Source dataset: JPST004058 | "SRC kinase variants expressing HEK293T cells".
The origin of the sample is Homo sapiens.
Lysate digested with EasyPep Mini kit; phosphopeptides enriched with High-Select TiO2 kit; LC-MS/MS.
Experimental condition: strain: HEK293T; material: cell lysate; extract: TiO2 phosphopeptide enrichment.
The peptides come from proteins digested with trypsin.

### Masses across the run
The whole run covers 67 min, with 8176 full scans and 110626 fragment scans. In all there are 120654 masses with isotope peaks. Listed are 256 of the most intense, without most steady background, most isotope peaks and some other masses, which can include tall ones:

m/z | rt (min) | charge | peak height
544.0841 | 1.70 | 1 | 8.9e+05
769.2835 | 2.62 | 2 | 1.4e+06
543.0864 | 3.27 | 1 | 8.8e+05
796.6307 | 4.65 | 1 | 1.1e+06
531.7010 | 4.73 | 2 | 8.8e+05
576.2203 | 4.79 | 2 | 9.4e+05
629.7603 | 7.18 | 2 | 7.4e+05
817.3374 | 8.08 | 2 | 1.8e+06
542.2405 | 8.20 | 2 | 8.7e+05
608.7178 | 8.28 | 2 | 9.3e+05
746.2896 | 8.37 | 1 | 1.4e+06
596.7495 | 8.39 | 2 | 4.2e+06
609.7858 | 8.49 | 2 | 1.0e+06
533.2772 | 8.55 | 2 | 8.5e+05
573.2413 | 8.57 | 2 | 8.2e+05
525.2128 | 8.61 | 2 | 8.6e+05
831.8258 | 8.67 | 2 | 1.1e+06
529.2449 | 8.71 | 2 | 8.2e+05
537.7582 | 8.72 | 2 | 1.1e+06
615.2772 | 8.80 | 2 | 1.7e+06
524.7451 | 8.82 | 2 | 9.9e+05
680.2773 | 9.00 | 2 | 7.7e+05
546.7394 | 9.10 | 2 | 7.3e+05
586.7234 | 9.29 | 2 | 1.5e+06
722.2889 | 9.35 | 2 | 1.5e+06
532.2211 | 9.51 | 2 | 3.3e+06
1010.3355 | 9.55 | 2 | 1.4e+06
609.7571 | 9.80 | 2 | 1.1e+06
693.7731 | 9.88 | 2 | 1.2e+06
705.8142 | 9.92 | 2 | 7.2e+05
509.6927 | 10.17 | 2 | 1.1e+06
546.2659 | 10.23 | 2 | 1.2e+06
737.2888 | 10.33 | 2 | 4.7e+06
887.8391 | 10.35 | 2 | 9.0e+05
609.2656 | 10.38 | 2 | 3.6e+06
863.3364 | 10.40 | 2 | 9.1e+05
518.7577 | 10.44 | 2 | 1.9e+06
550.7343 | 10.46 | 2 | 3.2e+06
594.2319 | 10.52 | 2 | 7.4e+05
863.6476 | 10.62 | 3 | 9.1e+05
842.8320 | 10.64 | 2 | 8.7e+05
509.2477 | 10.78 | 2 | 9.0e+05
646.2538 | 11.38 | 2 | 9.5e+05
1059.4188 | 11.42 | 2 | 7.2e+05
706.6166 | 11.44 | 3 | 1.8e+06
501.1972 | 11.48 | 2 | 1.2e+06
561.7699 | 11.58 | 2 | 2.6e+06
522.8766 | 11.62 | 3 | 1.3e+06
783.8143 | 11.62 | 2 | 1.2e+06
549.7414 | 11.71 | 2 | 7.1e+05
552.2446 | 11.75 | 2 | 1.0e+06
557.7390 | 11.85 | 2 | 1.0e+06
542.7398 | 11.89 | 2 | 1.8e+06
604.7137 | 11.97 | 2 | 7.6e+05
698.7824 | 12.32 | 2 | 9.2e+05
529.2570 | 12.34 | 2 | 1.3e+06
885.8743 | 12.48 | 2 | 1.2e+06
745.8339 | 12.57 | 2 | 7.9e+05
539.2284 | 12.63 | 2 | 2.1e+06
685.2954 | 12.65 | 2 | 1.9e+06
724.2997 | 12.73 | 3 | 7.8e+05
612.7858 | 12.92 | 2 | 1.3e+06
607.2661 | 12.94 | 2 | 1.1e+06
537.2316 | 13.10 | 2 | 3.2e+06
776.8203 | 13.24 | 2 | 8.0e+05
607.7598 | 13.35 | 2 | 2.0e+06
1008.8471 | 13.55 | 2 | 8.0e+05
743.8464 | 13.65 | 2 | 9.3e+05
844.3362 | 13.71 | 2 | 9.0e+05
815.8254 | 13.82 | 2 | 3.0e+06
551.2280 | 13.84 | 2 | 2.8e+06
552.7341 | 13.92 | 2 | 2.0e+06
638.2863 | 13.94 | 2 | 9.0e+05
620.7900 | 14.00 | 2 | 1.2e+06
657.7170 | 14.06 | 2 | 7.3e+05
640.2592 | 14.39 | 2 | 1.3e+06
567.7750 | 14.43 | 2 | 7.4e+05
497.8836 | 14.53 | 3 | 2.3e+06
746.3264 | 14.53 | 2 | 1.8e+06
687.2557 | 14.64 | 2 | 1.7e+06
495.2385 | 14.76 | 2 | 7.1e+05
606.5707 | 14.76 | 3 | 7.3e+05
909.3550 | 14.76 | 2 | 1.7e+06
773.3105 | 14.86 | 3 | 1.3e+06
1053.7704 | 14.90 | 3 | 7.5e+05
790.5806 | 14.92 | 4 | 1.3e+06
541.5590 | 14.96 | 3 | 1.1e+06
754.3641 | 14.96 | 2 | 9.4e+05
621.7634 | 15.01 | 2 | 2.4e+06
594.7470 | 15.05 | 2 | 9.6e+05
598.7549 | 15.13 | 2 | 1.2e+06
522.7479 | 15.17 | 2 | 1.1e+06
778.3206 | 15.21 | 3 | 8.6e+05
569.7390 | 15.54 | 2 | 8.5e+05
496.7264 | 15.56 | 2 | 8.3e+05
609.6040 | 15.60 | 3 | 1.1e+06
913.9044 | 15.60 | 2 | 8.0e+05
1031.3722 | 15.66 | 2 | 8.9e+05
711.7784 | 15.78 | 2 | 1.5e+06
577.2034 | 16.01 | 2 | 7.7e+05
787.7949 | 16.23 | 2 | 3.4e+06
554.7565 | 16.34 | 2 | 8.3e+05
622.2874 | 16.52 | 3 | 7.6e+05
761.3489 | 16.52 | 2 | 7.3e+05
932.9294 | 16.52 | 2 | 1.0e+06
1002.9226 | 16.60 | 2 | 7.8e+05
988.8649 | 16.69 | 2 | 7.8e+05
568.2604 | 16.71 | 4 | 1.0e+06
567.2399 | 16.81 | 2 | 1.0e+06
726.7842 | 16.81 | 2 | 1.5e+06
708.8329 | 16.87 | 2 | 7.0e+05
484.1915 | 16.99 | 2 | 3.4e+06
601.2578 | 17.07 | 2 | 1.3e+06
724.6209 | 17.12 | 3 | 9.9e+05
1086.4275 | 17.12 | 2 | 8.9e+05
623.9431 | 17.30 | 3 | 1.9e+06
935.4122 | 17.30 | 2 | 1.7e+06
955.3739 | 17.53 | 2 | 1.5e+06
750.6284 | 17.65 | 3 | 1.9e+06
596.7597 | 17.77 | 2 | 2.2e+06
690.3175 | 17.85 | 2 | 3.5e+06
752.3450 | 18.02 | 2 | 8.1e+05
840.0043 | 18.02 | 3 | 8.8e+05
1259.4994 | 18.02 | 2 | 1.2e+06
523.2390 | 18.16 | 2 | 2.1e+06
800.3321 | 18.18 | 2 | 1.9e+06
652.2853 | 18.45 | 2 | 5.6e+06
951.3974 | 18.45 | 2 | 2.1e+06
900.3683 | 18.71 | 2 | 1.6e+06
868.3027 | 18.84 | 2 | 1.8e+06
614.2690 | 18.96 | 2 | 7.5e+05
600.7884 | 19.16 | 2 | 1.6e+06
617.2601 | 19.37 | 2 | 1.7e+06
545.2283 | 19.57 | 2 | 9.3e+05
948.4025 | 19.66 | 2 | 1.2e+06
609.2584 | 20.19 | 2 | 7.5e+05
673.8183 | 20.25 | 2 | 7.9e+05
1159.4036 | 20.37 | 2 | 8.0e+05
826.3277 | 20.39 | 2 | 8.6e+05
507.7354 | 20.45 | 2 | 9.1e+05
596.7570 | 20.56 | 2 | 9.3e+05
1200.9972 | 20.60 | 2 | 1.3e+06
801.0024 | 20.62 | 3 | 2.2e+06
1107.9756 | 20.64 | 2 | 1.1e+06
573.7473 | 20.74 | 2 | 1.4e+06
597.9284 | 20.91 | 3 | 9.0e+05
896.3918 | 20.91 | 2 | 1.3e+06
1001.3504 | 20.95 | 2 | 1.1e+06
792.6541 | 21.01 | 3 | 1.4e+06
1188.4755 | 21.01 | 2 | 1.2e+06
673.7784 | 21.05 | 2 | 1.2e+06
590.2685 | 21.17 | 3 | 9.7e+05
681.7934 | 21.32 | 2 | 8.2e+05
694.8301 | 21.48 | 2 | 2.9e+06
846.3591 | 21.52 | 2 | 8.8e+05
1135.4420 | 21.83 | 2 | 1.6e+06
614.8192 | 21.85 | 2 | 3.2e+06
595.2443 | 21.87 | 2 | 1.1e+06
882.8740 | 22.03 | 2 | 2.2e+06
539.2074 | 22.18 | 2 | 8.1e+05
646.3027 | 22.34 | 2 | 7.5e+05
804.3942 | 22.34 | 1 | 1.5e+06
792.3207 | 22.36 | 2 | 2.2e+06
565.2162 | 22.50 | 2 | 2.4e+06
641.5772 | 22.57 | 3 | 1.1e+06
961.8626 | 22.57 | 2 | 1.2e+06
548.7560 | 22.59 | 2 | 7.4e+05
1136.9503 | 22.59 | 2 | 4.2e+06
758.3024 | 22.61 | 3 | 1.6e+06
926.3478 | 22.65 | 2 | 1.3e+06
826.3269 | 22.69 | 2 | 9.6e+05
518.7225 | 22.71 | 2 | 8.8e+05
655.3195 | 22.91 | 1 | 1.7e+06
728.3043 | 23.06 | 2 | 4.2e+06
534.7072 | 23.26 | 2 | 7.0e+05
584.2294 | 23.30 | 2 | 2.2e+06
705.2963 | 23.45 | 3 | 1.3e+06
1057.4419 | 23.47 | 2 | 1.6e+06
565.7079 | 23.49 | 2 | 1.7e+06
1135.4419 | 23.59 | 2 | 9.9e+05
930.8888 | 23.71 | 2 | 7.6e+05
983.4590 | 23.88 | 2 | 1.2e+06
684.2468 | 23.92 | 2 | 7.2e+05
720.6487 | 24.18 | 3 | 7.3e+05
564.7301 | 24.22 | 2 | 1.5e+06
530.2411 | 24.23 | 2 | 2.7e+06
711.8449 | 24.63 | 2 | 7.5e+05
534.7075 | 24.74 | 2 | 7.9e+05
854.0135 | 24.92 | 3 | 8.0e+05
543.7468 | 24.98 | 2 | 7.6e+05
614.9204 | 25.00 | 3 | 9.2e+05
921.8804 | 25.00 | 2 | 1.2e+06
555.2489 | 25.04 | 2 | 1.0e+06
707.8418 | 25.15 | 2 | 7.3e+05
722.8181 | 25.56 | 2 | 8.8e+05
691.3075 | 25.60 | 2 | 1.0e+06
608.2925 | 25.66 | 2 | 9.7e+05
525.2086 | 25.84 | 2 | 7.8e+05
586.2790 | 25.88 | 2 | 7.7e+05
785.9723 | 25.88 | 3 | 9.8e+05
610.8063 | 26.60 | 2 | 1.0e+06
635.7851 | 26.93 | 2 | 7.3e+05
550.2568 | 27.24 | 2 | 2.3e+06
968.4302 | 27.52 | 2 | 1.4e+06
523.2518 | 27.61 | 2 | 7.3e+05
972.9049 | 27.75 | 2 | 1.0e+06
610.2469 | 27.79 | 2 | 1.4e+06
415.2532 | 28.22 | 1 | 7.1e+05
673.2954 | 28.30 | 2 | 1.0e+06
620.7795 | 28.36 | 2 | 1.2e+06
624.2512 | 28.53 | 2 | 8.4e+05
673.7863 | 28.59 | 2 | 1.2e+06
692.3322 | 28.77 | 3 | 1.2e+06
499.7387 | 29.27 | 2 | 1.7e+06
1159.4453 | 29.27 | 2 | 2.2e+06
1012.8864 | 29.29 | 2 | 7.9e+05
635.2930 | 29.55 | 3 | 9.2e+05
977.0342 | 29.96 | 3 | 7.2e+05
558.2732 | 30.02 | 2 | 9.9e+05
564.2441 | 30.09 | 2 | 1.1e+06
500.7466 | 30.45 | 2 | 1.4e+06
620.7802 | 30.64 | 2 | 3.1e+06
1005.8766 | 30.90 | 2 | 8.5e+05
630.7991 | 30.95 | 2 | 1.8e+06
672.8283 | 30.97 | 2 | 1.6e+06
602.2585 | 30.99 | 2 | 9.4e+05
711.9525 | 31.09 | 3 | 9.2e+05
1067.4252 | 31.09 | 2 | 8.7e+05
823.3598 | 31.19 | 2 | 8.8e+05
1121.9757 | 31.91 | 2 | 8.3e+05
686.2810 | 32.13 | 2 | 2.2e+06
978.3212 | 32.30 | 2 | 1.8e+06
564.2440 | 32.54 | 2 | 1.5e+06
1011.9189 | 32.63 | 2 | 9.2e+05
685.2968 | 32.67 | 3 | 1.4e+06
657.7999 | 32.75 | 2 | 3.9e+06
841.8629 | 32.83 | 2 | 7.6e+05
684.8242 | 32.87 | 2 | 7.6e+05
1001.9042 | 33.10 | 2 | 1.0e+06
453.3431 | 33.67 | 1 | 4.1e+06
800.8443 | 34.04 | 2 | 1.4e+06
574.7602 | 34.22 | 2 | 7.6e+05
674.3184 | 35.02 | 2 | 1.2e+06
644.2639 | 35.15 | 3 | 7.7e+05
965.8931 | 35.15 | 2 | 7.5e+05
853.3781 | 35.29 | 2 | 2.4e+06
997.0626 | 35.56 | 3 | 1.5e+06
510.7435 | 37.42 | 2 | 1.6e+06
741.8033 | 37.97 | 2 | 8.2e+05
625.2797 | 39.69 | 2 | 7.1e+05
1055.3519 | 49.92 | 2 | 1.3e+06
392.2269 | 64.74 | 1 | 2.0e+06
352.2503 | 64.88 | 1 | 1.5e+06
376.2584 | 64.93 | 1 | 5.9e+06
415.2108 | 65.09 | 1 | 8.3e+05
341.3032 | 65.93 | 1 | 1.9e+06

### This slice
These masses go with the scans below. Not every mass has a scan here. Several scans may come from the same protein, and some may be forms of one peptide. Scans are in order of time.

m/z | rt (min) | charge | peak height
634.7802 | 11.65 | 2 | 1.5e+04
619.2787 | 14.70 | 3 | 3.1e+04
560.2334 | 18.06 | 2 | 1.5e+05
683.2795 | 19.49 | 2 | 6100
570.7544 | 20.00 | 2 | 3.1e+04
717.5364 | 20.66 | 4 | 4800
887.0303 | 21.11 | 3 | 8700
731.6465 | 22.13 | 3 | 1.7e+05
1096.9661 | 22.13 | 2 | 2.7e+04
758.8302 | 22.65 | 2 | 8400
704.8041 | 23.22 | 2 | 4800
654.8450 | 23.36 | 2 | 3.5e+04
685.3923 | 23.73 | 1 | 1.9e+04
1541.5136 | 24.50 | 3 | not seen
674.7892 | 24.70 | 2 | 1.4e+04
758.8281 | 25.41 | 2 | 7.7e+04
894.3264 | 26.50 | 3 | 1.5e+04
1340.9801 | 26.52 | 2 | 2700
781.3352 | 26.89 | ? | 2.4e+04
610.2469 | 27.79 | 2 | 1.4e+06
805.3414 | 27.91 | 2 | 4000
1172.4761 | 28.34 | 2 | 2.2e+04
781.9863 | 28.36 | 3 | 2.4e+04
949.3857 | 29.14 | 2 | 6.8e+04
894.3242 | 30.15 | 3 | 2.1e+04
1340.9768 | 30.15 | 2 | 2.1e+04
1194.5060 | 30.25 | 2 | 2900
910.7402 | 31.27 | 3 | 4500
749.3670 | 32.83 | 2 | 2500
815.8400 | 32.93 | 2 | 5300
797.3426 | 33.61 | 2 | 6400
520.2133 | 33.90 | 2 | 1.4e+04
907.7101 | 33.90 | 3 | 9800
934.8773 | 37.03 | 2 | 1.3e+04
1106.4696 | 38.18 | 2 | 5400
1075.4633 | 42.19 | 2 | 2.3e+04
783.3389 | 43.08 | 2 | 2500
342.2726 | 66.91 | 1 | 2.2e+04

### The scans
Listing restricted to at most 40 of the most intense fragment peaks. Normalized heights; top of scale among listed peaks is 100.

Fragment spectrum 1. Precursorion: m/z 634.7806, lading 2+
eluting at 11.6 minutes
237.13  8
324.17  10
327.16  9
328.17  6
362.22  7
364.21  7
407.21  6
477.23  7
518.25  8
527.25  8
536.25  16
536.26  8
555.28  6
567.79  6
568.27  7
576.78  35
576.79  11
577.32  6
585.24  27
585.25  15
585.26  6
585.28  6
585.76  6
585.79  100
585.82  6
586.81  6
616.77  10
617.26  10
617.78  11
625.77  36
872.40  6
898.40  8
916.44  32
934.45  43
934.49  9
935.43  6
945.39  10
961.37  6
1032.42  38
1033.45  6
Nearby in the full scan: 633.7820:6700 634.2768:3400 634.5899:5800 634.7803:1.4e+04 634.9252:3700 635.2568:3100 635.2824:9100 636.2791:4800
Marked peaks: 477.23 [y4], 945.39 [y8], 1032.42 [y9], 585.25 [y10(2+)], 237.13 [b2], 324.17 [b3], 934.45 [y9-H3PO4], 536.25 [y10-H3PO4(2+)], 407.21 [b4-H2O], 585.79 [precursor-H3PO4(2+)], 625.77 [precursor-H2O(2+)]
Assignment: VHSTS(ph)SLDSQK 30%; alternatively VHSTSS(ph)LDSQK 30%; alternatively VHST(ph)SSLDSQK 20%; alternatively VHSTSSLDS(ph)QK 5%
Source protein: Spatacsin (SPG11, Q96JI7)

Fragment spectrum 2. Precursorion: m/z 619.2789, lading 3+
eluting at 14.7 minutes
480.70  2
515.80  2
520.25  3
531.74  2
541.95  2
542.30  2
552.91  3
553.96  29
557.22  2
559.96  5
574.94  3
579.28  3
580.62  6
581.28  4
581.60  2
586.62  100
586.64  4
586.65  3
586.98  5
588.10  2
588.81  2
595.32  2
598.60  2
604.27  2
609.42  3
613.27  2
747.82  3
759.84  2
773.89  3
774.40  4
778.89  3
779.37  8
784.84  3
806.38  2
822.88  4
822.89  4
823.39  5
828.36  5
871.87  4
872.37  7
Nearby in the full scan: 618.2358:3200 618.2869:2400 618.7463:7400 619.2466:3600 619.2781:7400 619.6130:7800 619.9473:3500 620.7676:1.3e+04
Marked peaks: 480.70 [y8(2+)], 784.84 [y13(2+)], 828.36 [y14(2+)], 871.87 [y15(2+)], 747.82 [b13(2+)], 779.37 [y14-H3PO4(2+)], 822.88 [y15-H3PO4(2+)], 806.38 [b15-H3PO4(2+)], 586.62 [precursor-H3PO4(3+)], 613.27 [precursor-H2O(3+)], 872.37 [y15(2+) M+1]
Assignment: LSSLRAS(ph)TSKS(ph)ESSQK 10%; alternatively LSSLRAS(ph)TSKSES(ph)SQK 10%; alternatively LSSLRASTSKS(ph)ES(ph)SQK 10%; alternatively LSSLRASTS(ph)KS(ph)ESSQK 5%
Source protein: Small ribosomal subunit protein eS6 (RPS6, P62753), if the peptide is right

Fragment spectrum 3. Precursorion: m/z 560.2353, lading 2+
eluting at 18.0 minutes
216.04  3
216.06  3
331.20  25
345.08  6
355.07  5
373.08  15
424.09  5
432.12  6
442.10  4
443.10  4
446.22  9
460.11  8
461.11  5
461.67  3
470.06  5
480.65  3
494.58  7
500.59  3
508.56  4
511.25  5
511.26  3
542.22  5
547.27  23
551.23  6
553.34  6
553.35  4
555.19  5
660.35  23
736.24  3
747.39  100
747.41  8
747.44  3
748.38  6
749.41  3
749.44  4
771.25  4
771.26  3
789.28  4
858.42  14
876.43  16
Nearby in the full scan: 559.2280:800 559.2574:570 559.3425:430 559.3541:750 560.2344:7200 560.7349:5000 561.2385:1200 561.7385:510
Marked peaks: 331.20 [y3], 446.22 [y4], 547.27 [y5], 660.35 [y6], 747.39 [y7], 876.43 [y8], 373.08 [b2], 460.11 [b3], 789.28 [b6], 858.42 [y8-H2O], 355.07 [b2-H2O], 442.10 [b3-H2O], 555.19 [b4-H2O], 771.26 [b6-H2O], 216.04 [a1], 345.08 [a2], 432.12 [a3], 511.25 [precursor-H3PO4(2+)], 551.23 [precursor-H2O(2+)]
Assignment: Y(ph)ESLTDPSK 99%
Source protein: Heat shock protein HSP 90-alpha (HSP90AA1, P07900) (or a close relative)

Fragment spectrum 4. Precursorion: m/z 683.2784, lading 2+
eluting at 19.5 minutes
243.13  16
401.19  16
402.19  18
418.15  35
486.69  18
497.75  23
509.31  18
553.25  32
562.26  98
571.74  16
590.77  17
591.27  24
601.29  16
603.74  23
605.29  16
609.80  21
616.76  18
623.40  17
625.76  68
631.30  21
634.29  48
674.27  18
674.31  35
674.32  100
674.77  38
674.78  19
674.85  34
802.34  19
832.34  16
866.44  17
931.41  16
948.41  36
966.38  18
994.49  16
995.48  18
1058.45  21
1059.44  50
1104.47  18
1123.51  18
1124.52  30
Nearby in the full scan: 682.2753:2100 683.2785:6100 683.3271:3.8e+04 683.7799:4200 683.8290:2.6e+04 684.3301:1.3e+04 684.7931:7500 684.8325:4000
Marked peaks: 418.15 [y2], 625.76 [y9(2+)], 948.41 [b8], 616.76 [y9-H2O(2+)], 802.34 [b7-NH3], 634.29 [precursor-H3PO4(2+)], 674.27 [precursor-H2O(2+)], 674.77 [precursor-NH3(2+)]
Assignment: DREAFEAEY(ph)R 60%
Source protein: Serine/threonine-protein kinase pim-2 (PIM2, Q9P1W9), if the peptide is right

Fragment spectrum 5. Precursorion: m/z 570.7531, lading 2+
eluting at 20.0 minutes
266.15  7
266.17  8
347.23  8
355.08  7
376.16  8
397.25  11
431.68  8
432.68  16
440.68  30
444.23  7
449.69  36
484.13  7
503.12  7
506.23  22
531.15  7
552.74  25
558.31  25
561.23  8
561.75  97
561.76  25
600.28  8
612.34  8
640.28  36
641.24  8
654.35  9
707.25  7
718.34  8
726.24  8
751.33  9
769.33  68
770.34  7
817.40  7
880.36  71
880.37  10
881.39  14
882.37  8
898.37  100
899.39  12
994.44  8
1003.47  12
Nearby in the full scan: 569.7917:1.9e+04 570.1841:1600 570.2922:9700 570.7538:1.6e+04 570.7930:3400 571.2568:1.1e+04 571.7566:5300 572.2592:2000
Marked peaks: 397.25 [y3], 640.28 [y4], 769.33 [y5], 898.37 [y6], 449.69 [y6(2+)], 506.23 [y7(2+)], 376.16 [y5-H2O(2+)], 880.36 [y6-H2O], 440.68 [y6-H2O(2+)], 994.44 [y7-NH3], 726.24 [b5-H2O], 561.75 [precursor-H2O(2+)]
Assignment: EIEEY(ph)IHK 99%
Source protein: Exosome RNA helicase MTR4 (MTREX, P42285)

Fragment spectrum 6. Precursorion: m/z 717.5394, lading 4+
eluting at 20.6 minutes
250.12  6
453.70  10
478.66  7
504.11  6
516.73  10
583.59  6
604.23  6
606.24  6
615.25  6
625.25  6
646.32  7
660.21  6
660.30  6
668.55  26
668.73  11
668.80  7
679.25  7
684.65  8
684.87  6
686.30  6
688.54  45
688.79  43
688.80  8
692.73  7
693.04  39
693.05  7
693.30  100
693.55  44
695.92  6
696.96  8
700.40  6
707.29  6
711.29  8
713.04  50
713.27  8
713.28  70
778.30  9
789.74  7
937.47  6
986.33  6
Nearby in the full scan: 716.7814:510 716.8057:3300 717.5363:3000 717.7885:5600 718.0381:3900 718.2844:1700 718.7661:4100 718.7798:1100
Marked peaks: 453.70 [y7(2+)], 615.25 [y10(2+)], 516.73 [y9-H3PO4(2+)], 606.24 [y10-H2O(2+)], 688.79 [b11-H2O(2+)], 693.04 [precursor-H3PO4(4+)], 713.04 [precursor-H2O(4+)], 713.28 [precursor-NH3(4+)], 693.30 [precursor-H3PO4(4+) M+1], 693.55 [precursor-H3PO4(4+) M+2]
Assignment: EEKES(ph)EDKPEIEDVGS(ph)DEEEEKK 60%
Source protein: Heat shock protein HSP 90-alpha (HSP90AA1, P07900), if the peptide is right

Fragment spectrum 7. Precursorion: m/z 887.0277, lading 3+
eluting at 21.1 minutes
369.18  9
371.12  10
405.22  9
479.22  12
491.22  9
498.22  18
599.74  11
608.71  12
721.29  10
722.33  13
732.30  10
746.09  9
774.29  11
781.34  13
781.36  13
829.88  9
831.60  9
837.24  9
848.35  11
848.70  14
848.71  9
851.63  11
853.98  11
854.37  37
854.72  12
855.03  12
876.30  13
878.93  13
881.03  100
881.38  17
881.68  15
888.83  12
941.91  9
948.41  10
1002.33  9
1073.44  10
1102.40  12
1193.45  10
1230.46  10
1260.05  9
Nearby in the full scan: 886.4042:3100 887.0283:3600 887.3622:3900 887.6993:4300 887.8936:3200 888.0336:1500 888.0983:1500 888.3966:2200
Marked peaks: 1002.33 [y8], 608.71 [y10(2+)], 732.30 [b6], 722.33 [b12(2+)], 369.18 [b3-H2O], 498.22 [b4-H2O], 479.22 [b8-H2O(2+)], 854.37 [precursor-H3PO4(3+)], 881.03 [precursor-H2O(3+)]
Assignment: EEKESEDKPEIEDVGS(ph)DEEEEK 60%
Source protein: Heat shock protein HSP 90-alpha (HSP90AA1, P07900), if the peptide is right

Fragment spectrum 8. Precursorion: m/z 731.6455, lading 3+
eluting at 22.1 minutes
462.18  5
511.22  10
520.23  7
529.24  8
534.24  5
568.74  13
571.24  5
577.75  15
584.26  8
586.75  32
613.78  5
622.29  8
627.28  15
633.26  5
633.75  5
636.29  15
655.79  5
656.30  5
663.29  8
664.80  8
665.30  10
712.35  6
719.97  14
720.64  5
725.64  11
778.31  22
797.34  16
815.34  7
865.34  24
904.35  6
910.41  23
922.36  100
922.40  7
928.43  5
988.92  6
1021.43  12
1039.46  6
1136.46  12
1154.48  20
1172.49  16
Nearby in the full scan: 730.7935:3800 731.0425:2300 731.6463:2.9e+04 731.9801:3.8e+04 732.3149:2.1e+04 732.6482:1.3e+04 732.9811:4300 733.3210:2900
Marked peaks: 534.24 [y4], 663.29 [y5], 778.31 [y6], 865.34 [y7], 922.36 [y8], 1021.43 [y9], 511.22 [y9(2+)], 1136.46 [y10], 568.74 [y10(2+)], 633.26 [y11(2+)], 988.92 [y17(2+)], 815.34 [b7], 928.43 [b8], 529.24 [b9(2+)], 1172.49 [b10], 586.75 [b10(2+)], 636.29 [b11(2+)], 664.80 [b12(2+)], 904.35 [y8-H2O], 571.24 [b5-H2O], 797.34 [b7-H2O], 910.41 [b8-H2O], 1039.46 [b9-H2O], 520.23 [b9-H2O(2+)], 1154.48 [b10-H2O], 577.75 [b10-H2O(2+)], 627.28 [b11-H2O(2+)], 655.79 [b12-H2O(2+)], 725.64 [precursor-H2O(3+)], 584.26 [internal PEIED], 633.75 [y11(2+) M+1], 665.30 [b12(2+) M+1]
Assignment: ESEDKPEIEDVGSDEEEEK 99%
Source protein: Heat shock protein HSP 90-alpha (HSP90AA1, P07900)

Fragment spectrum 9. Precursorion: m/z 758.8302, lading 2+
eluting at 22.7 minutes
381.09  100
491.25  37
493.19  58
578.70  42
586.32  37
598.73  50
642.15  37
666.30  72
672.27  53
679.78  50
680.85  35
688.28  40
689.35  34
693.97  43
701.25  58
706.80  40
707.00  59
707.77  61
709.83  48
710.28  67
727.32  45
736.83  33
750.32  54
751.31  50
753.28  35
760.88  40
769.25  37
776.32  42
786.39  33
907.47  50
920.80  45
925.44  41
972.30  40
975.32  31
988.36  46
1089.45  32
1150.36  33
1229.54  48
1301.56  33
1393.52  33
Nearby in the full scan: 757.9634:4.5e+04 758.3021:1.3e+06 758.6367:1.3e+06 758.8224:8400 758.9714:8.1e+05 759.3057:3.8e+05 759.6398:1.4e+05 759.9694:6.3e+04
Marked peaks: 586.32 [y5], 381.09 [b2], 709.83 [precursor-H3PO4(2+)], 750.32 [precursor-NH3(2+)]
Assignment: HY(ph)TFASGSPDNIK 45%; alternatively HYT(ph)FASGSPDNIK 5%
Source protein: Pleiotropic regulator 1 (PLRG1, O43660), if the peptide is right

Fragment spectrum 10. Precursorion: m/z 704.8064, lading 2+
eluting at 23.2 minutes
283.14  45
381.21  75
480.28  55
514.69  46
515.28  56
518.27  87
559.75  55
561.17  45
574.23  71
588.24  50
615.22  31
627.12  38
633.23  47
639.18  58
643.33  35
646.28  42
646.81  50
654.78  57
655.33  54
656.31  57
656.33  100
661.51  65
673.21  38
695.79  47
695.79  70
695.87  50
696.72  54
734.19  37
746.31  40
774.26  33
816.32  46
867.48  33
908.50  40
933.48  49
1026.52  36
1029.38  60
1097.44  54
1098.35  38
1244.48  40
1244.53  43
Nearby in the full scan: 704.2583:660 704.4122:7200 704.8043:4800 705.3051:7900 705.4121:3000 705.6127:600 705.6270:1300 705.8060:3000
Marked peaks: 381.21 [y3], 933.48 [y8], 816.32 [b6], 588.24 [b9(2+)], 1244.48 [b10-H2O], 695.79 [precursor-H2O(2+)]
Assignment: T(ph)YMRPSPDFSK 60%; alternatively TY(ph)MRPSPDFSK 20%; alternatively TYMRPS(ph)PDFSK 5%
Source protein: Tyrosyl-DNA phosphodiesterase 1 (TDP1, Q9NUW8)

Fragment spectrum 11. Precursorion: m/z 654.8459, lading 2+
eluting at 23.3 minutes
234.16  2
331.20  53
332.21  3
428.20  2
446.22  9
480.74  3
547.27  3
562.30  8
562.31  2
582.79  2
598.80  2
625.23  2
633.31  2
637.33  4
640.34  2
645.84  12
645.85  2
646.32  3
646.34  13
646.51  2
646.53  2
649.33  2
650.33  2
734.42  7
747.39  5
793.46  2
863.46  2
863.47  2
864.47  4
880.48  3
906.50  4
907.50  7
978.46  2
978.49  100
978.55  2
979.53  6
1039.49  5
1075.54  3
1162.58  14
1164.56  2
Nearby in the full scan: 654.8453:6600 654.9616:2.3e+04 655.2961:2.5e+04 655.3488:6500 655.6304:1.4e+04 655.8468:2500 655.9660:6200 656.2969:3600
Against scan 3, the neutral mass is about 189.22 Da heavier. Shared peaks include that scan's y3, y4, y5 and y7. Moved by the same mass: that scan's b2 to 562.30 (b4 here), b3 to 649.33 (b5 here), b6 to 978.49 (b8 here).
Marked peaks: 331.20 [y3], 446.22 [y4], 547.27 [y5], 747.39 [y7], 1039.49 [y9], 562.30 [b4], 649.33 [b5], 863.46 [b7], 978.49 [b8], 1075.54 [b9], 1162.58 [b10], 480.74 [b8-H2O(2+)], 645.84 [precursor-H2O(2+)], 646.32 [precursor-NH3(2+)], 646.34 [precursor-H2O(2+) M+1]
Assignment: IRYESLTDPSK 99%
Source protein: Heat shock protein HSP 90-alpha (HSP90AA1, P07900) (or a close relative)

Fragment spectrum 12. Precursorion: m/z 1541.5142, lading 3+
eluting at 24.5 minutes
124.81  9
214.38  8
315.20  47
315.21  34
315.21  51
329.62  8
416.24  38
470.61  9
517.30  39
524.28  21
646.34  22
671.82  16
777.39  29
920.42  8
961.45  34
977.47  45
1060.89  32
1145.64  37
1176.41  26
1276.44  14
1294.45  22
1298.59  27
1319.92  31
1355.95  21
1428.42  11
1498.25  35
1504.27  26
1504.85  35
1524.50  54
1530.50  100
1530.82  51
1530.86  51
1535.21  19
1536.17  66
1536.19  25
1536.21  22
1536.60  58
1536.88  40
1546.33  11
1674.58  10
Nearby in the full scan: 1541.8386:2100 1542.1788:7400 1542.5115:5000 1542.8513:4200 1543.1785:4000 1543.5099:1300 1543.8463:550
Marked peaks: none made
Assignment: no reliable match

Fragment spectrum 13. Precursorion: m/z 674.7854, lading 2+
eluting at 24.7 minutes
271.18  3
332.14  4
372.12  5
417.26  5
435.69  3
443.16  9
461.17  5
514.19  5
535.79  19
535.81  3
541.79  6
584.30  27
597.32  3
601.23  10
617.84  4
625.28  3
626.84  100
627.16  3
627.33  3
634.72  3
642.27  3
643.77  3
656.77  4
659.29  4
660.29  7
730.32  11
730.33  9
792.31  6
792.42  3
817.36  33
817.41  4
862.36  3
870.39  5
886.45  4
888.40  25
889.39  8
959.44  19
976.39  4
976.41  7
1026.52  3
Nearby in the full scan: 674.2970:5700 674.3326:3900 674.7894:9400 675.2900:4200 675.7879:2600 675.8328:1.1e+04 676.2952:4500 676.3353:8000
Marked peaks: 659.29 [y4], 730.33 [y5], 817.36 [y6], 888.40 [y7], 959.44 [y8], 461.17 [b4], 642.27 [y4-NH3], 870.39 [y7-H2O], 372.12 [b3-H2O], 443.16 [b4-H2O], 514.19 [b5-H2O], 601.23 [b6-H2O]
Assignment: EEMAASAY(ph)LQR 99%
Source protein: Junction-mediating and -regulatory protein (JMY, Q8N9B5)

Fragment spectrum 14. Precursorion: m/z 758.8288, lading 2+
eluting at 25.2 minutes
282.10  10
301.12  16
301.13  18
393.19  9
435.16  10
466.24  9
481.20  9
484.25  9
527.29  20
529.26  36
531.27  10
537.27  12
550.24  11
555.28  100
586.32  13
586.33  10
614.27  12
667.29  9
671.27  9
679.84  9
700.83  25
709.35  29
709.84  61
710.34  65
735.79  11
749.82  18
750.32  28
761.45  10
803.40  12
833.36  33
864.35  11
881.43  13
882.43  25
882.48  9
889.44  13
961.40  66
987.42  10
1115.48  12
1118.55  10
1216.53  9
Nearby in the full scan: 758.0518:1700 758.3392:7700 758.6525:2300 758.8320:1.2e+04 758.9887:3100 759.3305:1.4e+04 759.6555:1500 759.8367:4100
Marked peaks: 586.32 [y5], 1115.48 [y10], 1216.53 [y11], 301.13 [b2], 1118.55 [y11-H3PO4], 833.36 [b8-H3PO4], 709.84 [precursor-H3PO4(2+)], 749.82 [precursor-H2O(2+)], 750.32 [precursor-NH3(2+)], 710.34 [precursor-H3PO4(2+) M+1]
Assignment: HYTFASGS(ph)PDNIK 55%; alternatively HYTFAS(ph)GSPDNIK 30%
Source protein: Pleiotropic regulator 1 (PLRG1, O43660)

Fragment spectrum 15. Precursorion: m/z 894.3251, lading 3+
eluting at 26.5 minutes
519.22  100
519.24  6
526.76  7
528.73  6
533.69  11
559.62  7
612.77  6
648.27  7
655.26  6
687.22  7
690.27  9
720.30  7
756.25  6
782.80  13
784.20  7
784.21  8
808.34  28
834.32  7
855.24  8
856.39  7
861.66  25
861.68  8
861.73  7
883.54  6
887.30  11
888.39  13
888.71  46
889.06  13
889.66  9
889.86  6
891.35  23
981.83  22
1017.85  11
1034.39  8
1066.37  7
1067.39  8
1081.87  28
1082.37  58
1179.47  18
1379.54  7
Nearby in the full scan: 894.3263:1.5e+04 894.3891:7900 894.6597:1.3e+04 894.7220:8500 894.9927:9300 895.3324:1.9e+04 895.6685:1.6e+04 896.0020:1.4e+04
Marked peaks: 519.22 [y4], 648.27 [y5], 834.32 [y7], 891.35 [y8], 687.22 [y12(2+)], 1066.37 [b9], 533.69 [b9(2+)], 1179.47 [b10], 1379.54 [b12], 690.27 [b12(2+)], 981.83 [b17(2+)], 1081.87 [b19(2+)], 861.66 [precursor-H3PO4(3+)], 1082.37 [b19(2+) M+1]
Assignment: DHFYSDDDAIEADS(ph)EGDAEPC(cam)DK 90%
Source protein: RRP15-like protein (RRP15, Q9Y3B9)

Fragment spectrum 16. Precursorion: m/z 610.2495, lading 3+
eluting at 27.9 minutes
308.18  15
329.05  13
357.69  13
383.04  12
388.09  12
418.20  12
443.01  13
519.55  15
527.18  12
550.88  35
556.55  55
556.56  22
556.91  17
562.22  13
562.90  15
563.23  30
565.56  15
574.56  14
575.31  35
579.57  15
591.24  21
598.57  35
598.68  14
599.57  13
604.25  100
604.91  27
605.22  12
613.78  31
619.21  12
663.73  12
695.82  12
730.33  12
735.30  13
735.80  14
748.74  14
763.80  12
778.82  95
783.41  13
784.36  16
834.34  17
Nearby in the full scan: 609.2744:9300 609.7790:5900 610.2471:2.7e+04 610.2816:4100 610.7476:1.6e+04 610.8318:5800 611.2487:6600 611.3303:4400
Marked peaks: 575.31 [y5], 783.41 [y7], 613.78 [y10(2+)], 735.30 [y11(2+)], 778.82 [y12(2+)], 519.55 [y12(3+)], 834.34 [y13-NH3(2+)], 619.21 [b10-NH3(2+)], 604.25 [precursor-H2O(3+)], 735.80 [y11(2+) M+1]
Assignment: GSQSY(ph)Y(ph)TVAHAISER 85%
Source protein: SWI/SNF-related matrix-associated actin-dependent regulator of chromatin subfamily A member 2 (SMARCA2, P51531)

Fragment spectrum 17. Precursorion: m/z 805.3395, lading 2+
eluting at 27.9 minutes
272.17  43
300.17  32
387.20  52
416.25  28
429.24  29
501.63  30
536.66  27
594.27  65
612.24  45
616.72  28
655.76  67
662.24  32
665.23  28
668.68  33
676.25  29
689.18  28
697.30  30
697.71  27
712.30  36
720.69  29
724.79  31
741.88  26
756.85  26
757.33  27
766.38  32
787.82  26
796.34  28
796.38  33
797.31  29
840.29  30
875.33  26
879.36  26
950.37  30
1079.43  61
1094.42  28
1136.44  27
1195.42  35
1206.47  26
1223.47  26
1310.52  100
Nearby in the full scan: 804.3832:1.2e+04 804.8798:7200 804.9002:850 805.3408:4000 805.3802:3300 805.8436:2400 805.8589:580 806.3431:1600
Marked peaks: 594.27 [y5], 950.37 [y7], 1079.43 [y8], 1136.44 [y9], 1223.47 [y10], 612.24 [y10(2+)], 1310.52 [y11], 655.76 [y11(2+)], 712.30 [y12(2+)], 300.17 [b2], 387.20 [b3], 1206.47 [y10-NH3], 272.17 [a2], 796.34 [precursor-H2O(2+)]
Assignment: WISSGEY(ph)IQM(ox)SGR 99%
Source protein: Exosome RNA helicase MTR4 (MTREX, P42285)

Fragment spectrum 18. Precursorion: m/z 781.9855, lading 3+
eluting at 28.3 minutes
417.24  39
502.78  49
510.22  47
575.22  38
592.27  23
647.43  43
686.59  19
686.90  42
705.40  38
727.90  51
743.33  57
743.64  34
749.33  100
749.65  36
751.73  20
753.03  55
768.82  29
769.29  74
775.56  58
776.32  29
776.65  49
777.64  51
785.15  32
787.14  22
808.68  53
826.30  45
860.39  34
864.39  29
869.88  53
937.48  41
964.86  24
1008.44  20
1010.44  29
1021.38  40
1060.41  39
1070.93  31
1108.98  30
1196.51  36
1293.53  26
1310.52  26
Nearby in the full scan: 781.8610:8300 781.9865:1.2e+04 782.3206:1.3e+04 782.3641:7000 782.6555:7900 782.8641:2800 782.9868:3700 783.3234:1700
Marked peaks: 417.24 [y4], 1310.52 [y11], 575.22 [b8(2+)], 826.30 [b12(2+)], 1021.38 [b15(2+)], 1070.93 [b16(2+)], 1293.53 [y11-NH3], 749.33 [precursor-H3PO4(3+)], 776.32 [precursor-NH3(3+)], 776.65 [precursor-NH3(3+) M+1]
Assignment: KPY(ph)RIES(ph)DEEEDFENVGK 90%
Source protein: Remodeling and spacing factor 1 (RSF1, Q96T23)

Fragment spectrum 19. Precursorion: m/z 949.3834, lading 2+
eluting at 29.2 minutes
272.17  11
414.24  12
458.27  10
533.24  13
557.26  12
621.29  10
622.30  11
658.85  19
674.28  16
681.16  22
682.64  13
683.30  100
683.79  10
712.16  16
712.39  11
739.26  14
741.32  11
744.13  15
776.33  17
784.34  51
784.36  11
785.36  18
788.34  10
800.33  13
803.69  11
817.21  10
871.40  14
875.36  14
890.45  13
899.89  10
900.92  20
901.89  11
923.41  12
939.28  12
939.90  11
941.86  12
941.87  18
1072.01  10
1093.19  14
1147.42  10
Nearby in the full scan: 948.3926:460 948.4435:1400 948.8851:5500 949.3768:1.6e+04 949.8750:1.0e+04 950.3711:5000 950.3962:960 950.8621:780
Marked peaks: 272.17 [y2], 458.27 [y4], 788.34 [y6], 875.36 [y7], 683.30 [y5-H2O]
Assignment: DESTDSGLSMSSY(ph)SVPR 65%; alternatively DESTDSGLSMSS(ph)YSVPR 15%; alternatively DESTDSGLSMS(ph)SYSVPR 5%
Source protein: Transcriptional coactivator YAP1 (YAP1, P46937)

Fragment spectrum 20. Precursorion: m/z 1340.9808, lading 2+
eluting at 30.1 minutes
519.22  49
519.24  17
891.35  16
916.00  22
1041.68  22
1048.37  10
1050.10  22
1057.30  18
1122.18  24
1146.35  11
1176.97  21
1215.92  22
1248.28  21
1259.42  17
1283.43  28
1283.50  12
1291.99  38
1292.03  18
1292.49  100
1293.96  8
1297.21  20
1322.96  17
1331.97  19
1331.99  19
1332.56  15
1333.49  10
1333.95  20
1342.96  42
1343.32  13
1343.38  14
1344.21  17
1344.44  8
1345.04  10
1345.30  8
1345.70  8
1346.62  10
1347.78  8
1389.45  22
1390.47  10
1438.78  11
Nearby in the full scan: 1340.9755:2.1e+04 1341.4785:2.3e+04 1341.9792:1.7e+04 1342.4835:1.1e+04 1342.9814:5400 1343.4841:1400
Marked peaks: 519.22 [y4], 891.35 [y8], 1146.35 [b9], 1259.42 [b10], 1057.30 [b8-H2O], 1048.37 [b9-H3PO4], 1291.99 [precursor-H3PO4(2+)], 1331.97 [precursor-H2O(2+)], 1292.49 [precursor-H3PO4(2+) M+1]
Assignment: DHFYS(ph)DDDAIEADSEGDAEPC(cam)DK 55%; alternatively DHFY(ph)SDDDAIEADSEGDAEPC(cam)DK 5%
Source protein: RRP15-like protein (RRP15, Q9Y3B9), if the peptide is right

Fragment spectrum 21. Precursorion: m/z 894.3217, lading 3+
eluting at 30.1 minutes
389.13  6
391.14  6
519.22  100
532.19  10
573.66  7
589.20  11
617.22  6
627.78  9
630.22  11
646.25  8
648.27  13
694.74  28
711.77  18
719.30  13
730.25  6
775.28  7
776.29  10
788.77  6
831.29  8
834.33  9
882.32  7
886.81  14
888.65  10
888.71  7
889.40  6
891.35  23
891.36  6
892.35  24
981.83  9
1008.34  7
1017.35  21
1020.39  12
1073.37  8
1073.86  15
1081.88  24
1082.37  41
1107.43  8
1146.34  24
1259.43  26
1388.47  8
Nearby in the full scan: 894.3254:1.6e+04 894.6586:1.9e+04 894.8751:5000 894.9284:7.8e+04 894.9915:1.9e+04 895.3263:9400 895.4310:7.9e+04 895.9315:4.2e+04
Same precursor as scan 15, but 4 min later. A modification may sit on another residue here, which would move the fragments between the two sites. Recurring here: scan 15's b17(2+), b19(2+), y4, y5, y7 and y8.
Marked peaks: 519.22 [y4], 648.27 [y5], 719.30 [y6], 834.33 [y7], 891.35 [y8], 1020.39 [y9], 1107.43 [y10], 711.77 [y13(2+)], 1146.34 [b9], 1259.43 [b10], 630.22 [b10(2+)], 1388.47 [b11], 694.74 [b11(2+)], 730.25 [b12(2+)], 831.29 [b14(2+)], 981.83 [b17(2+)], 1017.35 [b18(2+)], 1081.88 [b19(2+)], 886.81 [b15-H2O(2+)], 1008.34 [b18-H2O(2+)], 888.65 [precursor-NH3(3+)], 892.35 [y8 M+1], 1082.37 [b19(2+) M+1]
Assignment: DHFY(ph)SDDDAIEADSEGDAEPC(cam)DK 99%
Source protein: RRP15-like protein (RRP15, Q9Y3B9)

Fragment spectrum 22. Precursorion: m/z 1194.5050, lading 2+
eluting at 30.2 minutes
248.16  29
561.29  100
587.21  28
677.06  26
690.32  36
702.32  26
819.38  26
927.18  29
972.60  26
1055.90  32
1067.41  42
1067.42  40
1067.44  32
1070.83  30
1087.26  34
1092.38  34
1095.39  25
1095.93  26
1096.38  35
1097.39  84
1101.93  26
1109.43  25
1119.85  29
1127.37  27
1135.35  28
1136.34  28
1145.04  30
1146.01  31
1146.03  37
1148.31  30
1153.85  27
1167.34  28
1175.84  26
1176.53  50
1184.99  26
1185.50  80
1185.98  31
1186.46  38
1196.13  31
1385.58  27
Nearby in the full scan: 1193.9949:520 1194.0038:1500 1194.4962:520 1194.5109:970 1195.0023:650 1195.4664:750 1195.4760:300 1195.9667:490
Marked peaks: 248.16 [y2], 561.29 [y5], 690.32 [y6], 819.38 [y7], 1385.58 [y12], 702.32 [b6], 1184.99 [precursor-H2O(2+)], 1185.50 [precursor-NH3(2+)]
Assignment: VEMDNLDNAQTS(ph)GIEEPSETK selected as M+1 75%; alternatively VEMDNLDNAQT(ph)SGIEEPSETK selected as M+1 15%
Source protein: Remodeling and spacing factor 1 (RSF1, Q96T23)

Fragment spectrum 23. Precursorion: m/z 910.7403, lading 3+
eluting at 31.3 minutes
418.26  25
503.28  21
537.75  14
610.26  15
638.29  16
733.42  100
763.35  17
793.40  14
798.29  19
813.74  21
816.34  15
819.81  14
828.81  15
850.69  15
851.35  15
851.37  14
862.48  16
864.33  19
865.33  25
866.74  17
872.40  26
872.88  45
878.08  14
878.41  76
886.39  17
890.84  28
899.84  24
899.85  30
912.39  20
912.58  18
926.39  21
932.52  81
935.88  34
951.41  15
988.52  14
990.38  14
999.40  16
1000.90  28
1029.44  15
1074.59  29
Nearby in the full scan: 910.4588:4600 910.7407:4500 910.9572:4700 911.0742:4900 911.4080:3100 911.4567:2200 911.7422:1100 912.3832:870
Marked peaks: 418.26 [y4], 733.42 [y7], 932.52 [y9], 1074.59 [y11], 828.81 [b17(2+)], 864.33 [b18(2+)], 899.85 [b19(2+)], 999.40 [b21(2+)], 819.81 [b17-H2O(2+)], 890.84 [b19-H2O(2+)], 990.38 [b21-H2O(2+)], 878.08 [precursor-H3PO4(3+)]
Assignment: VVHASGDASY(ph)SAGDSGDAAAQPAFTGIK 40%; alternatively VVHASGDASYSAGDS(ph)GDAAAQPAFTGIK 10%; alternatively VVHAS(ph)GDASYSAGDSGDAAAQPAFTGIK 5%
Source protein: Band 4.1-like protein 3 (EPB41L3, Q9Y2J2), if the peptide is right

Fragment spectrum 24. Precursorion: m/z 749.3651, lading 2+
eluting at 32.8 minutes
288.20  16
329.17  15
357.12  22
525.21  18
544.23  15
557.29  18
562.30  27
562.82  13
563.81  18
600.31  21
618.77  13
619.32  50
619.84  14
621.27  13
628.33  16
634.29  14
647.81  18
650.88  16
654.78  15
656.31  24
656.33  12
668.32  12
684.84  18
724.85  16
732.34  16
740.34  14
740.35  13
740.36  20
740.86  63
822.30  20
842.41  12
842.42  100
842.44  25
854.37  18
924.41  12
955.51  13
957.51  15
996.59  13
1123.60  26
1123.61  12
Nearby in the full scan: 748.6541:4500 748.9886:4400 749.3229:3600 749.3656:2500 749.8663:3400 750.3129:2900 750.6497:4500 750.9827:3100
Marked peaks: 557.29 [y4], 842.42 [y7], 955.51 [y8], 1123.60 [y10], 562.30 [y10(2+)], 619.32 [y11(2+)], 684.84 [y12(2+)], 656.31 [b6], 357.12 [b3-H2O], 525.21 [b5-H2O], 924.41 [b9-NH3], 740.35 [precursor-H2O(2+)], 740.86 [precursor-NH3(2+)]
Assignment: EMNPALGIDC(cam)LHK 99%
Source protein: T-complex protein 1 subunit epsilon (CCT5, P48643)

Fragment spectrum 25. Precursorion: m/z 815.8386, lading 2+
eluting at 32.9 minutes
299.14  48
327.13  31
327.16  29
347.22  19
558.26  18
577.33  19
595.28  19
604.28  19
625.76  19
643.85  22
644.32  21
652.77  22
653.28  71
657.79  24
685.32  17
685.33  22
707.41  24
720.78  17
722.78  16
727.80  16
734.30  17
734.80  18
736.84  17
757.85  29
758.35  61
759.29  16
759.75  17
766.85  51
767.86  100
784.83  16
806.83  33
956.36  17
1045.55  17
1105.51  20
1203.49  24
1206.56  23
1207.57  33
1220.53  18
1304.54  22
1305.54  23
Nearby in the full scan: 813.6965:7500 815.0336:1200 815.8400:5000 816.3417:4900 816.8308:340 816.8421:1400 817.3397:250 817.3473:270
Marked peaks: 347.22 [y3], 577.33 [y5], 1203.49 [y11], 1304.54 [y12], 652.77 [y12(2+)], 734.30 [y13(2+)], 327.13 [b2], 1105.51 [y11-H3PO4], 1206.56 [y12-H3PO4], 685.32 [y13-H3PO4(2+)], 956.36 [b9-H3PO4], 299.14 [a2], 766.85 [precursor-H3PO4(2+)], 806.83 [precursor-H2O(2+)], 734.80 [y13(2+) M+1], 1207.57 [y12-H3PO4 M+1], 1305.54 [y12 M+1]
Assignment: YYTSAS(ph)GDEMVSLK 70%; alternatively YYTS(ph)ASGDEMVSLK 20%
Source protein: Heat shock protein HSP 90-alpha (HSP90AA1, P07900)

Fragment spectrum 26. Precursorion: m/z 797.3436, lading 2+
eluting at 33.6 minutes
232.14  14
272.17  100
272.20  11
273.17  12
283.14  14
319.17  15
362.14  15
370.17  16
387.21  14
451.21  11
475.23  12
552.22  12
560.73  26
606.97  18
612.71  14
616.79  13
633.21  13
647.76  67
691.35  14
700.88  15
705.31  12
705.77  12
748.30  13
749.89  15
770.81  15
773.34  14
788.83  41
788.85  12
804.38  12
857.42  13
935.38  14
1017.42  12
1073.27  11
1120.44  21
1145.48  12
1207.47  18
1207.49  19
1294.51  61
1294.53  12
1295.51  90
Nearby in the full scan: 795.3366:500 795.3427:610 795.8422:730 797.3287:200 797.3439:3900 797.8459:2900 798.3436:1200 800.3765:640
Against scan 17, this peptide measures about 15.99 Da lighter. Recurring here: that scan's b3. Shifted by that mass, divided by the ion's charge: scan 17's y9 to 1120.44, y10 to 1207.49, y11 to 1294.51, y11(2+) to 647.76.
Marked peaks: 232.14 [y2], 691.35 [y6], 1120.44 [y9], 560.73 [y9(2+)], 1207.49 [y10], 1294.51 [y11], 647.76 [y11(2+)], 387.21 [b3], 552.22 [y9-NH3(2+)], 272.17 [a2], 788.83 [precursor-NH3(2+)], 1295.51 [y11 M+1]
Assignment: WISSGEY(ph)IQMSGR 90%
Source protein: Exosome RNA helicase MTR4 (MTREX, P42285)

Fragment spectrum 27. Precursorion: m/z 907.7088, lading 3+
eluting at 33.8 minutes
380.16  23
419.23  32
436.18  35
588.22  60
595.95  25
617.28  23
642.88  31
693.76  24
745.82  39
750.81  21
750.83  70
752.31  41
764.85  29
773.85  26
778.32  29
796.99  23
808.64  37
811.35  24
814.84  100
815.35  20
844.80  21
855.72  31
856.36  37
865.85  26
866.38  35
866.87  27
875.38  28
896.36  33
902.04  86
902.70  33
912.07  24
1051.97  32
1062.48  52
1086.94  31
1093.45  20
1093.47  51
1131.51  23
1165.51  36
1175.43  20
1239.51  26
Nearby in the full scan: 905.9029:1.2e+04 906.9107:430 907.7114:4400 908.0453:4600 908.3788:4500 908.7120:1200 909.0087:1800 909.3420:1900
Marked peaks: 436.18 [y3], 1093.47 [y8], 773.85 [y12(2+)], 1175.43 [b9], 588.22 [b9(2+)], 693.76 [b11(2+)], 814.84 [b13(2+)], 1086.94 [b17(2+)], 764.85 [y12-H2O(2+)], 1165.51 [y19-NH3(2+)], 856.36 [b14-H2O(2+)], 902.04 [precursor-NH3(3+)]
Assignment: MY(ph)SHPLHNDPNLETVY(ph)TLC(cam)EK 75%; alternatively MY(ph)SHPLHNDPNLET(ph)VYTLC(cam)EK 10%
Source protein: Exosome RNA helicase MTR4 (MTREX, P42285), if the peptide is right

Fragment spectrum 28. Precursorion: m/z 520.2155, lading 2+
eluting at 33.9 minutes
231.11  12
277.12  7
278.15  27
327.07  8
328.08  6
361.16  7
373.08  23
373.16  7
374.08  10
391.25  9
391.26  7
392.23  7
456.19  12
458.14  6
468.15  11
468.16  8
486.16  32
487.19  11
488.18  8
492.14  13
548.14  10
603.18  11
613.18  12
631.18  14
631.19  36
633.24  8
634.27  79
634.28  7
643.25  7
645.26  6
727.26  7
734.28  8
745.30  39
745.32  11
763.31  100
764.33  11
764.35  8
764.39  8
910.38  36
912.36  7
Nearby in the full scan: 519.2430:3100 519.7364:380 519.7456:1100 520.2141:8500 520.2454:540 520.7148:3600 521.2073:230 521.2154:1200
Marked peaks: 278.15 [y2], 634.27 [y4], 763.31 [y5], 910.38 [y6], 277.12 [b2], 745.30 [y5-H2O], 373.16 [y5-H2O(2+)], 631.18 [b4-H2O], 373.08 [internal EY(ph)], 468.16 [internal EY(ph)L-H2O], 486.16 [internal EY(ph)L]
Assignment: EFEY(ph)LMK 99%
Source protein: Forkhead box protein K2 (FOXK2, Q01167)

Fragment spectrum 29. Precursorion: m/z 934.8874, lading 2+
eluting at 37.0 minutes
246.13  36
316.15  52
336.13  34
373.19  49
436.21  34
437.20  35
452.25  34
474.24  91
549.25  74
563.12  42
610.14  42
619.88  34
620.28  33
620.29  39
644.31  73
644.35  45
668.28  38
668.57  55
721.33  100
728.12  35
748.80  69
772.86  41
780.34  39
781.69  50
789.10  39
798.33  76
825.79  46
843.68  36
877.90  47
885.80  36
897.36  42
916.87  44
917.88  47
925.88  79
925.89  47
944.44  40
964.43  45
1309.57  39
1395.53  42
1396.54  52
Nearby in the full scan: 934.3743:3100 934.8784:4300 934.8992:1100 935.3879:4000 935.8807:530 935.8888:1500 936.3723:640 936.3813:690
Marked peaks: 549.25 [y4], 620.28 [y5], 721.33 [y6], 964.43 [y8], 1395.53 [y11], 748.80 [y12(2+)], 798.33 [y13(2+)], 373.19 [b3], 474.24 [b4], 644.31 [b6-H2O], 246.13 [a2], 925.88 [precursor-H2O(2+)], 1396.54 [y11 M+1]
Assignment: C(cam)IVTSTY(ph)GWTANMER 65%; alternatively C(cam)IVTS(ph)TYGWTANMER 30%; alternatively C(cam)IVTST(ph)YGWTANMER 5%
Source protein: Heat shock protein HSP 90-alpha (HSP90AA1, P07900) (or a close relative)

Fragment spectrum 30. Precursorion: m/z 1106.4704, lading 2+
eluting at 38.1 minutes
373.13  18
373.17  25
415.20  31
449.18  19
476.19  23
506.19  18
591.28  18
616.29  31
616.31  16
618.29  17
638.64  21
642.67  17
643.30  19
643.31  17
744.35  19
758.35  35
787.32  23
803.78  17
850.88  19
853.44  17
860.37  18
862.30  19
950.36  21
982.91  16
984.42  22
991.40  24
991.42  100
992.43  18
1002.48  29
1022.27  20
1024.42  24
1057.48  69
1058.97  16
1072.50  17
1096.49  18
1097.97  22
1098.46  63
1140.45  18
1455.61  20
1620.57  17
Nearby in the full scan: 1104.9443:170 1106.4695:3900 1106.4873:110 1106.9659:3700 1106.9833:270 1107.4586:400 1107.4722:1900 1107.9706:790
Marked peaks: 616.29 [y5], 744.35 [y6], 991.42 [y17(2+)], 415.20 [b4], 643.31 [b6], 1072.50 [b10], 373.17 [y3-NH3], 982.91 [y17-NH3(2+)], 1057.48 [precursor-H3PO4(2+)], 1097.97 [precursor-NH3(2+)], 373.13 [internal ENE]
Assignment: VMPSDLNLMADNS(ph)QPENEK 90%
Source protein: Forkhead box protein K2 (FOXK2, Q01167)

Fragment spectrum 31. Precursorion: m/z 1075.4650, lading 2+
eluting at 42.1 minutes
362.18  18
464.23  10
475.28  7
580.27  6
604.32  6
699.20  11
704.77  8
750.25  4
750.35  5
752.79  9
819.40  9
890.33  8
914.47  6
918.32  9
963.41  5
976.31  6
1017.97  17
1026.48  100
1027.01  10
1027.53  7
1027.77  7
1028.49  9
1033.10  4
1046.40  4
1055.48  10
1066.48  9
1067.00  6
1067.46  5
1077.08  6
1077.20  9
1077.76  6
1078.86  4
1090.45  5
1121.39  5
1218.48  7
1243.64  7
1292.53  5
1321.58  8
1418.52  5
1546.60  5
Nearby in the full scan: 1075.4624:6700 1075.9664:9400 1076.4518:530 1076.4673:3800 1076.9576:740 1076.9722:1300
Marked peaks: 464.23 [y4], 976.31 [y8], 1546.60 [y14], 963.41 [y17(2+)], 362.18 [b3], 819.40 [b8], 914.47 [b9-H2O], 1243.64 [b12-H3PO4], 1026.48 [precursor-H3PO4(2+)]
Assignment: (pyro)-QLHLEGASLELS(ph)DDDTESK 80%; alternatively (pyro)-QLHLEGASLELSDDDTES(ph)K 5%
Source protein: Myosin-10 (MYH10, P35580)

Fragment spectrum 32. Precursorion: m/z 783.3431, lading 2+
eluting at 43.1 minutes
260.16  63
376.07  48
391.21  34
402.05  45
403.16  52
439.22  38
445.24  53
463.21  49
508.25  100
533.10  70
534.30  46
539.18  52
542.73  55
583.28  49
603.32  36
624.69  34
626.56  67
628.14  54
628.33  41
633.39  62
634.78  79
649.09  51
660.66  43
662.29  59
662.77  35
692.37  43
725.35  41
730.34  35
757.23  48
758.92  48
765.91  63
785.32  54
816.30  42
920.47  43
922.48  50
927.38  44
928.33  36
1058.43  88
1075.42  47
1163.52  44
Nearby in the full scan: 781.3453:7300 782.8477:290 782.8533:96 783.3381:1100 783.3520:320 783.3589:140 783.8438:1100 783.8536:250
Marked peaks: 508.25 [y4], 692.37 [y6], 920.47 [y8], 1163.52 [y9], 662.29 [y10(2+)], 403.16 [b3], 1058.43 [b8], 603.32 [y5-H2O], 757.23 [b5-H2O]
Assignment: EIC(cam)Y(ph)EVALADFR 90%
Source protein: Kinesin-like protein KIF1C (KIF1C, O43896)

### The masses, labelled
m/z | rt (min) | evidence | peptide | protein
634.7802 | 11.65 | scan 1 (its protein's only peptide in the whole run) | VHSTS(ph)SLDSQK (site uncertain) | SPG11 (rests on one peptide)
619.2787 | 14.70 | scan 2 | LSSLRAS(ph)TSKS(ph)ESSQK (only a guess) | RPS6, if the peptide is right
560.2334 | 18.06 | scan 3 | Y(ph)ESLTDPSK | HSP90AA1 (or a close relative)
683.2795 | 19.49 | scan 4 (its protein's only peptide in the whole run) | DREAFEAEY(ph)R (uncertain) | PIM2, if the peptide is right (rests on one peptide)
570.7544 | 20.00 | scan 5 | EIEEY(ph)IHK | MTREX
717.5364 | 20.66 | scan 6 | EEKES(ph)EDKPEIEDVGS(ph)DEEEEKK (uncertain) | HSP90AA1, if the peptide is right
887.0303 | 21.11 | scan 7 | EEKESEDKPEIEDVGS(ph)DEEEEK (uncertain) | HSP90AA1, if the peptide is right
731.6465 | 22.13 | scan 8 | ESEDKPEIEDVGSDEEEEK | HSP90AA1
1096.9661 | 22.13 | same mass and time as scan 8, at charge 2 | ESEDKPEIEDVGSDEEEEK | HSP90AA1
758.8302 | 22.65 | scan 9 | HY(ph)TFASGSPDNIK (only a guess) | PLRG1, if the peptide is right
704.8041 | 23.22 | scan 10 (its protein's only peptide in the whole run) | T(ph)YMRPSPDFSK (site uncertain) | TDP1 (rests on one peptide)
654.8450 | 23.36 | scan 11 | IRYESLTDPSK | HSP90AA1 (or a close relative)
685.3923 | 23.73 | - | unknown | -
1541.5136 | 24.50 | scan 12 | unknown | -
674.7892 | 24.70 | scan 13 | EEMAASAY(ph)LQR | JMY
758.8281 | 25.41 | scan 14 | HYTFASGS(ph)PDNIK (site uncertain) | PLRG1
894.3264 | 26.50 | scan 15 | DHFYSDDDAIEADS(ph)EGDAEPC(cam)DK | RRP15
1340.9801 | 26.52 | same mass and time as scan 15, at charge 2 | DHFYSDDDAIEADS(ph)EGDAEPC(cam)DK | RRP15
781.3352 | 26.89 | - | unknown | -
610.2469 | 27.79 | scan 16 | GSQSY(ph)Y(ph)TVAHAISER | SMARCA2
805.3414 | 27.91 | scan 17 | WISSGEY(ph)IQM(ox)SGR | MTREX
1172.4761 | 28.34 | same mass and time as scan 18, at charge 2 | KPY(ph)RIES(ph)DEEEDFENVGK | RSF1
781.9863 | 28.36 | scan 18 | KPY(ph)RIES(ph)DEEEDFENVGK | RSF1
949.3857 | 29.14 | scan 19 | DESTDSGLSMSSY(ph)SVPR (site uncertain) | YAP1
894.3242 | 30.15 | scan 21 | DHFY(ph)SDDDAIEADSEGDAEPC(cam)DK | RRP15
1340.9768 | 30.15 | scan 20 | DHFYS(ph)DDDAIEADSEGDAEPC(cam)DK (uncertain) | RRP15, if the peptide is right
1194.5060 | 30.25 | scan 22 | VEMDNLDNAQTS(ph)GIEEPSETK selected as M+1 (site uncertain) | RSF1
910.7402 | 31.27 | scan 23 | VVHASGDASY(ph)SAGDSGDAAAQPAFTGIK (only a guess) | EPB41L3, if the peptide is right
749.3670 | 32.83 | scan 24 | EMNPALGIDC(cam)LHK | CCT5
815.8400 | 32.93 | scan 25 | YYTSAS(ph)GDEMVSLK (site uncertain) | HSP90AA1
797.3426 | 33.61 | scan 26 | WISSGEY(ph)IQMSGR | MTREX
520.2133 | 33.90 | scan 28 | EFEY(ph)LMK | FOXK2
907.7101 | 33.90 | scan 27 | MY(ph)SHPLHNDPNLETVY(ph)TLC(cam)EK (uncertain) | MTREX, if the peptide is right
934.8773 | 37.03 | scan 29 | C(cam)IVTSTY(ph)GWTANMER (site uncertain) | HSP90AA1 (or a close relative)
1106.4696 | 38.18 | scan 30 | VMPSDLNLMADNS(ph)QPENEK | FOXK2
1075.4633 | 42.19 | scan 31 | (pyro)-QLHLEGASLELS(ph)DDDTESK (site uncertain) | MYH10
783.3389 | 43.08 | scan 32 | EIC(cam)Y(ph)EVALADFR | KIF1C
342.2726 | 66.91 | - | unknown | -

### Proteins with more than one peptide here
- Scans 3, 8, 11, 25 and 29: 5 peptides of Heat shock protein HSP 90-alpha (HSP90AA1, P07900). These scans cover residues 59-69, 251-269, 465-478 and 598-612 of its 732 residues. 3 of the peptides could also come from a close relative. Scans 6 and 7 may belong here too.
- Scans 5, 17 and 26: 2 peptides of Exosome RNA helicase MTR4 (MTREX, P42285). These scans cover residues 511-523 and 639-646 of its 1042 residues. Scan 27 may belong here too.
- Scans 18 and 22: 2 peptides of Remodeling and spacing factor 1 (RSF1, Q96T23). These scans cover residues 678-698 and 1339-1356 of its 1441 residues.
- Scans 28 and 30: 2 peptides of Forkhead box protein K2 (FOXK2, Q01167). These scans cover residues 44-50 and 227-245 of its 660 residues.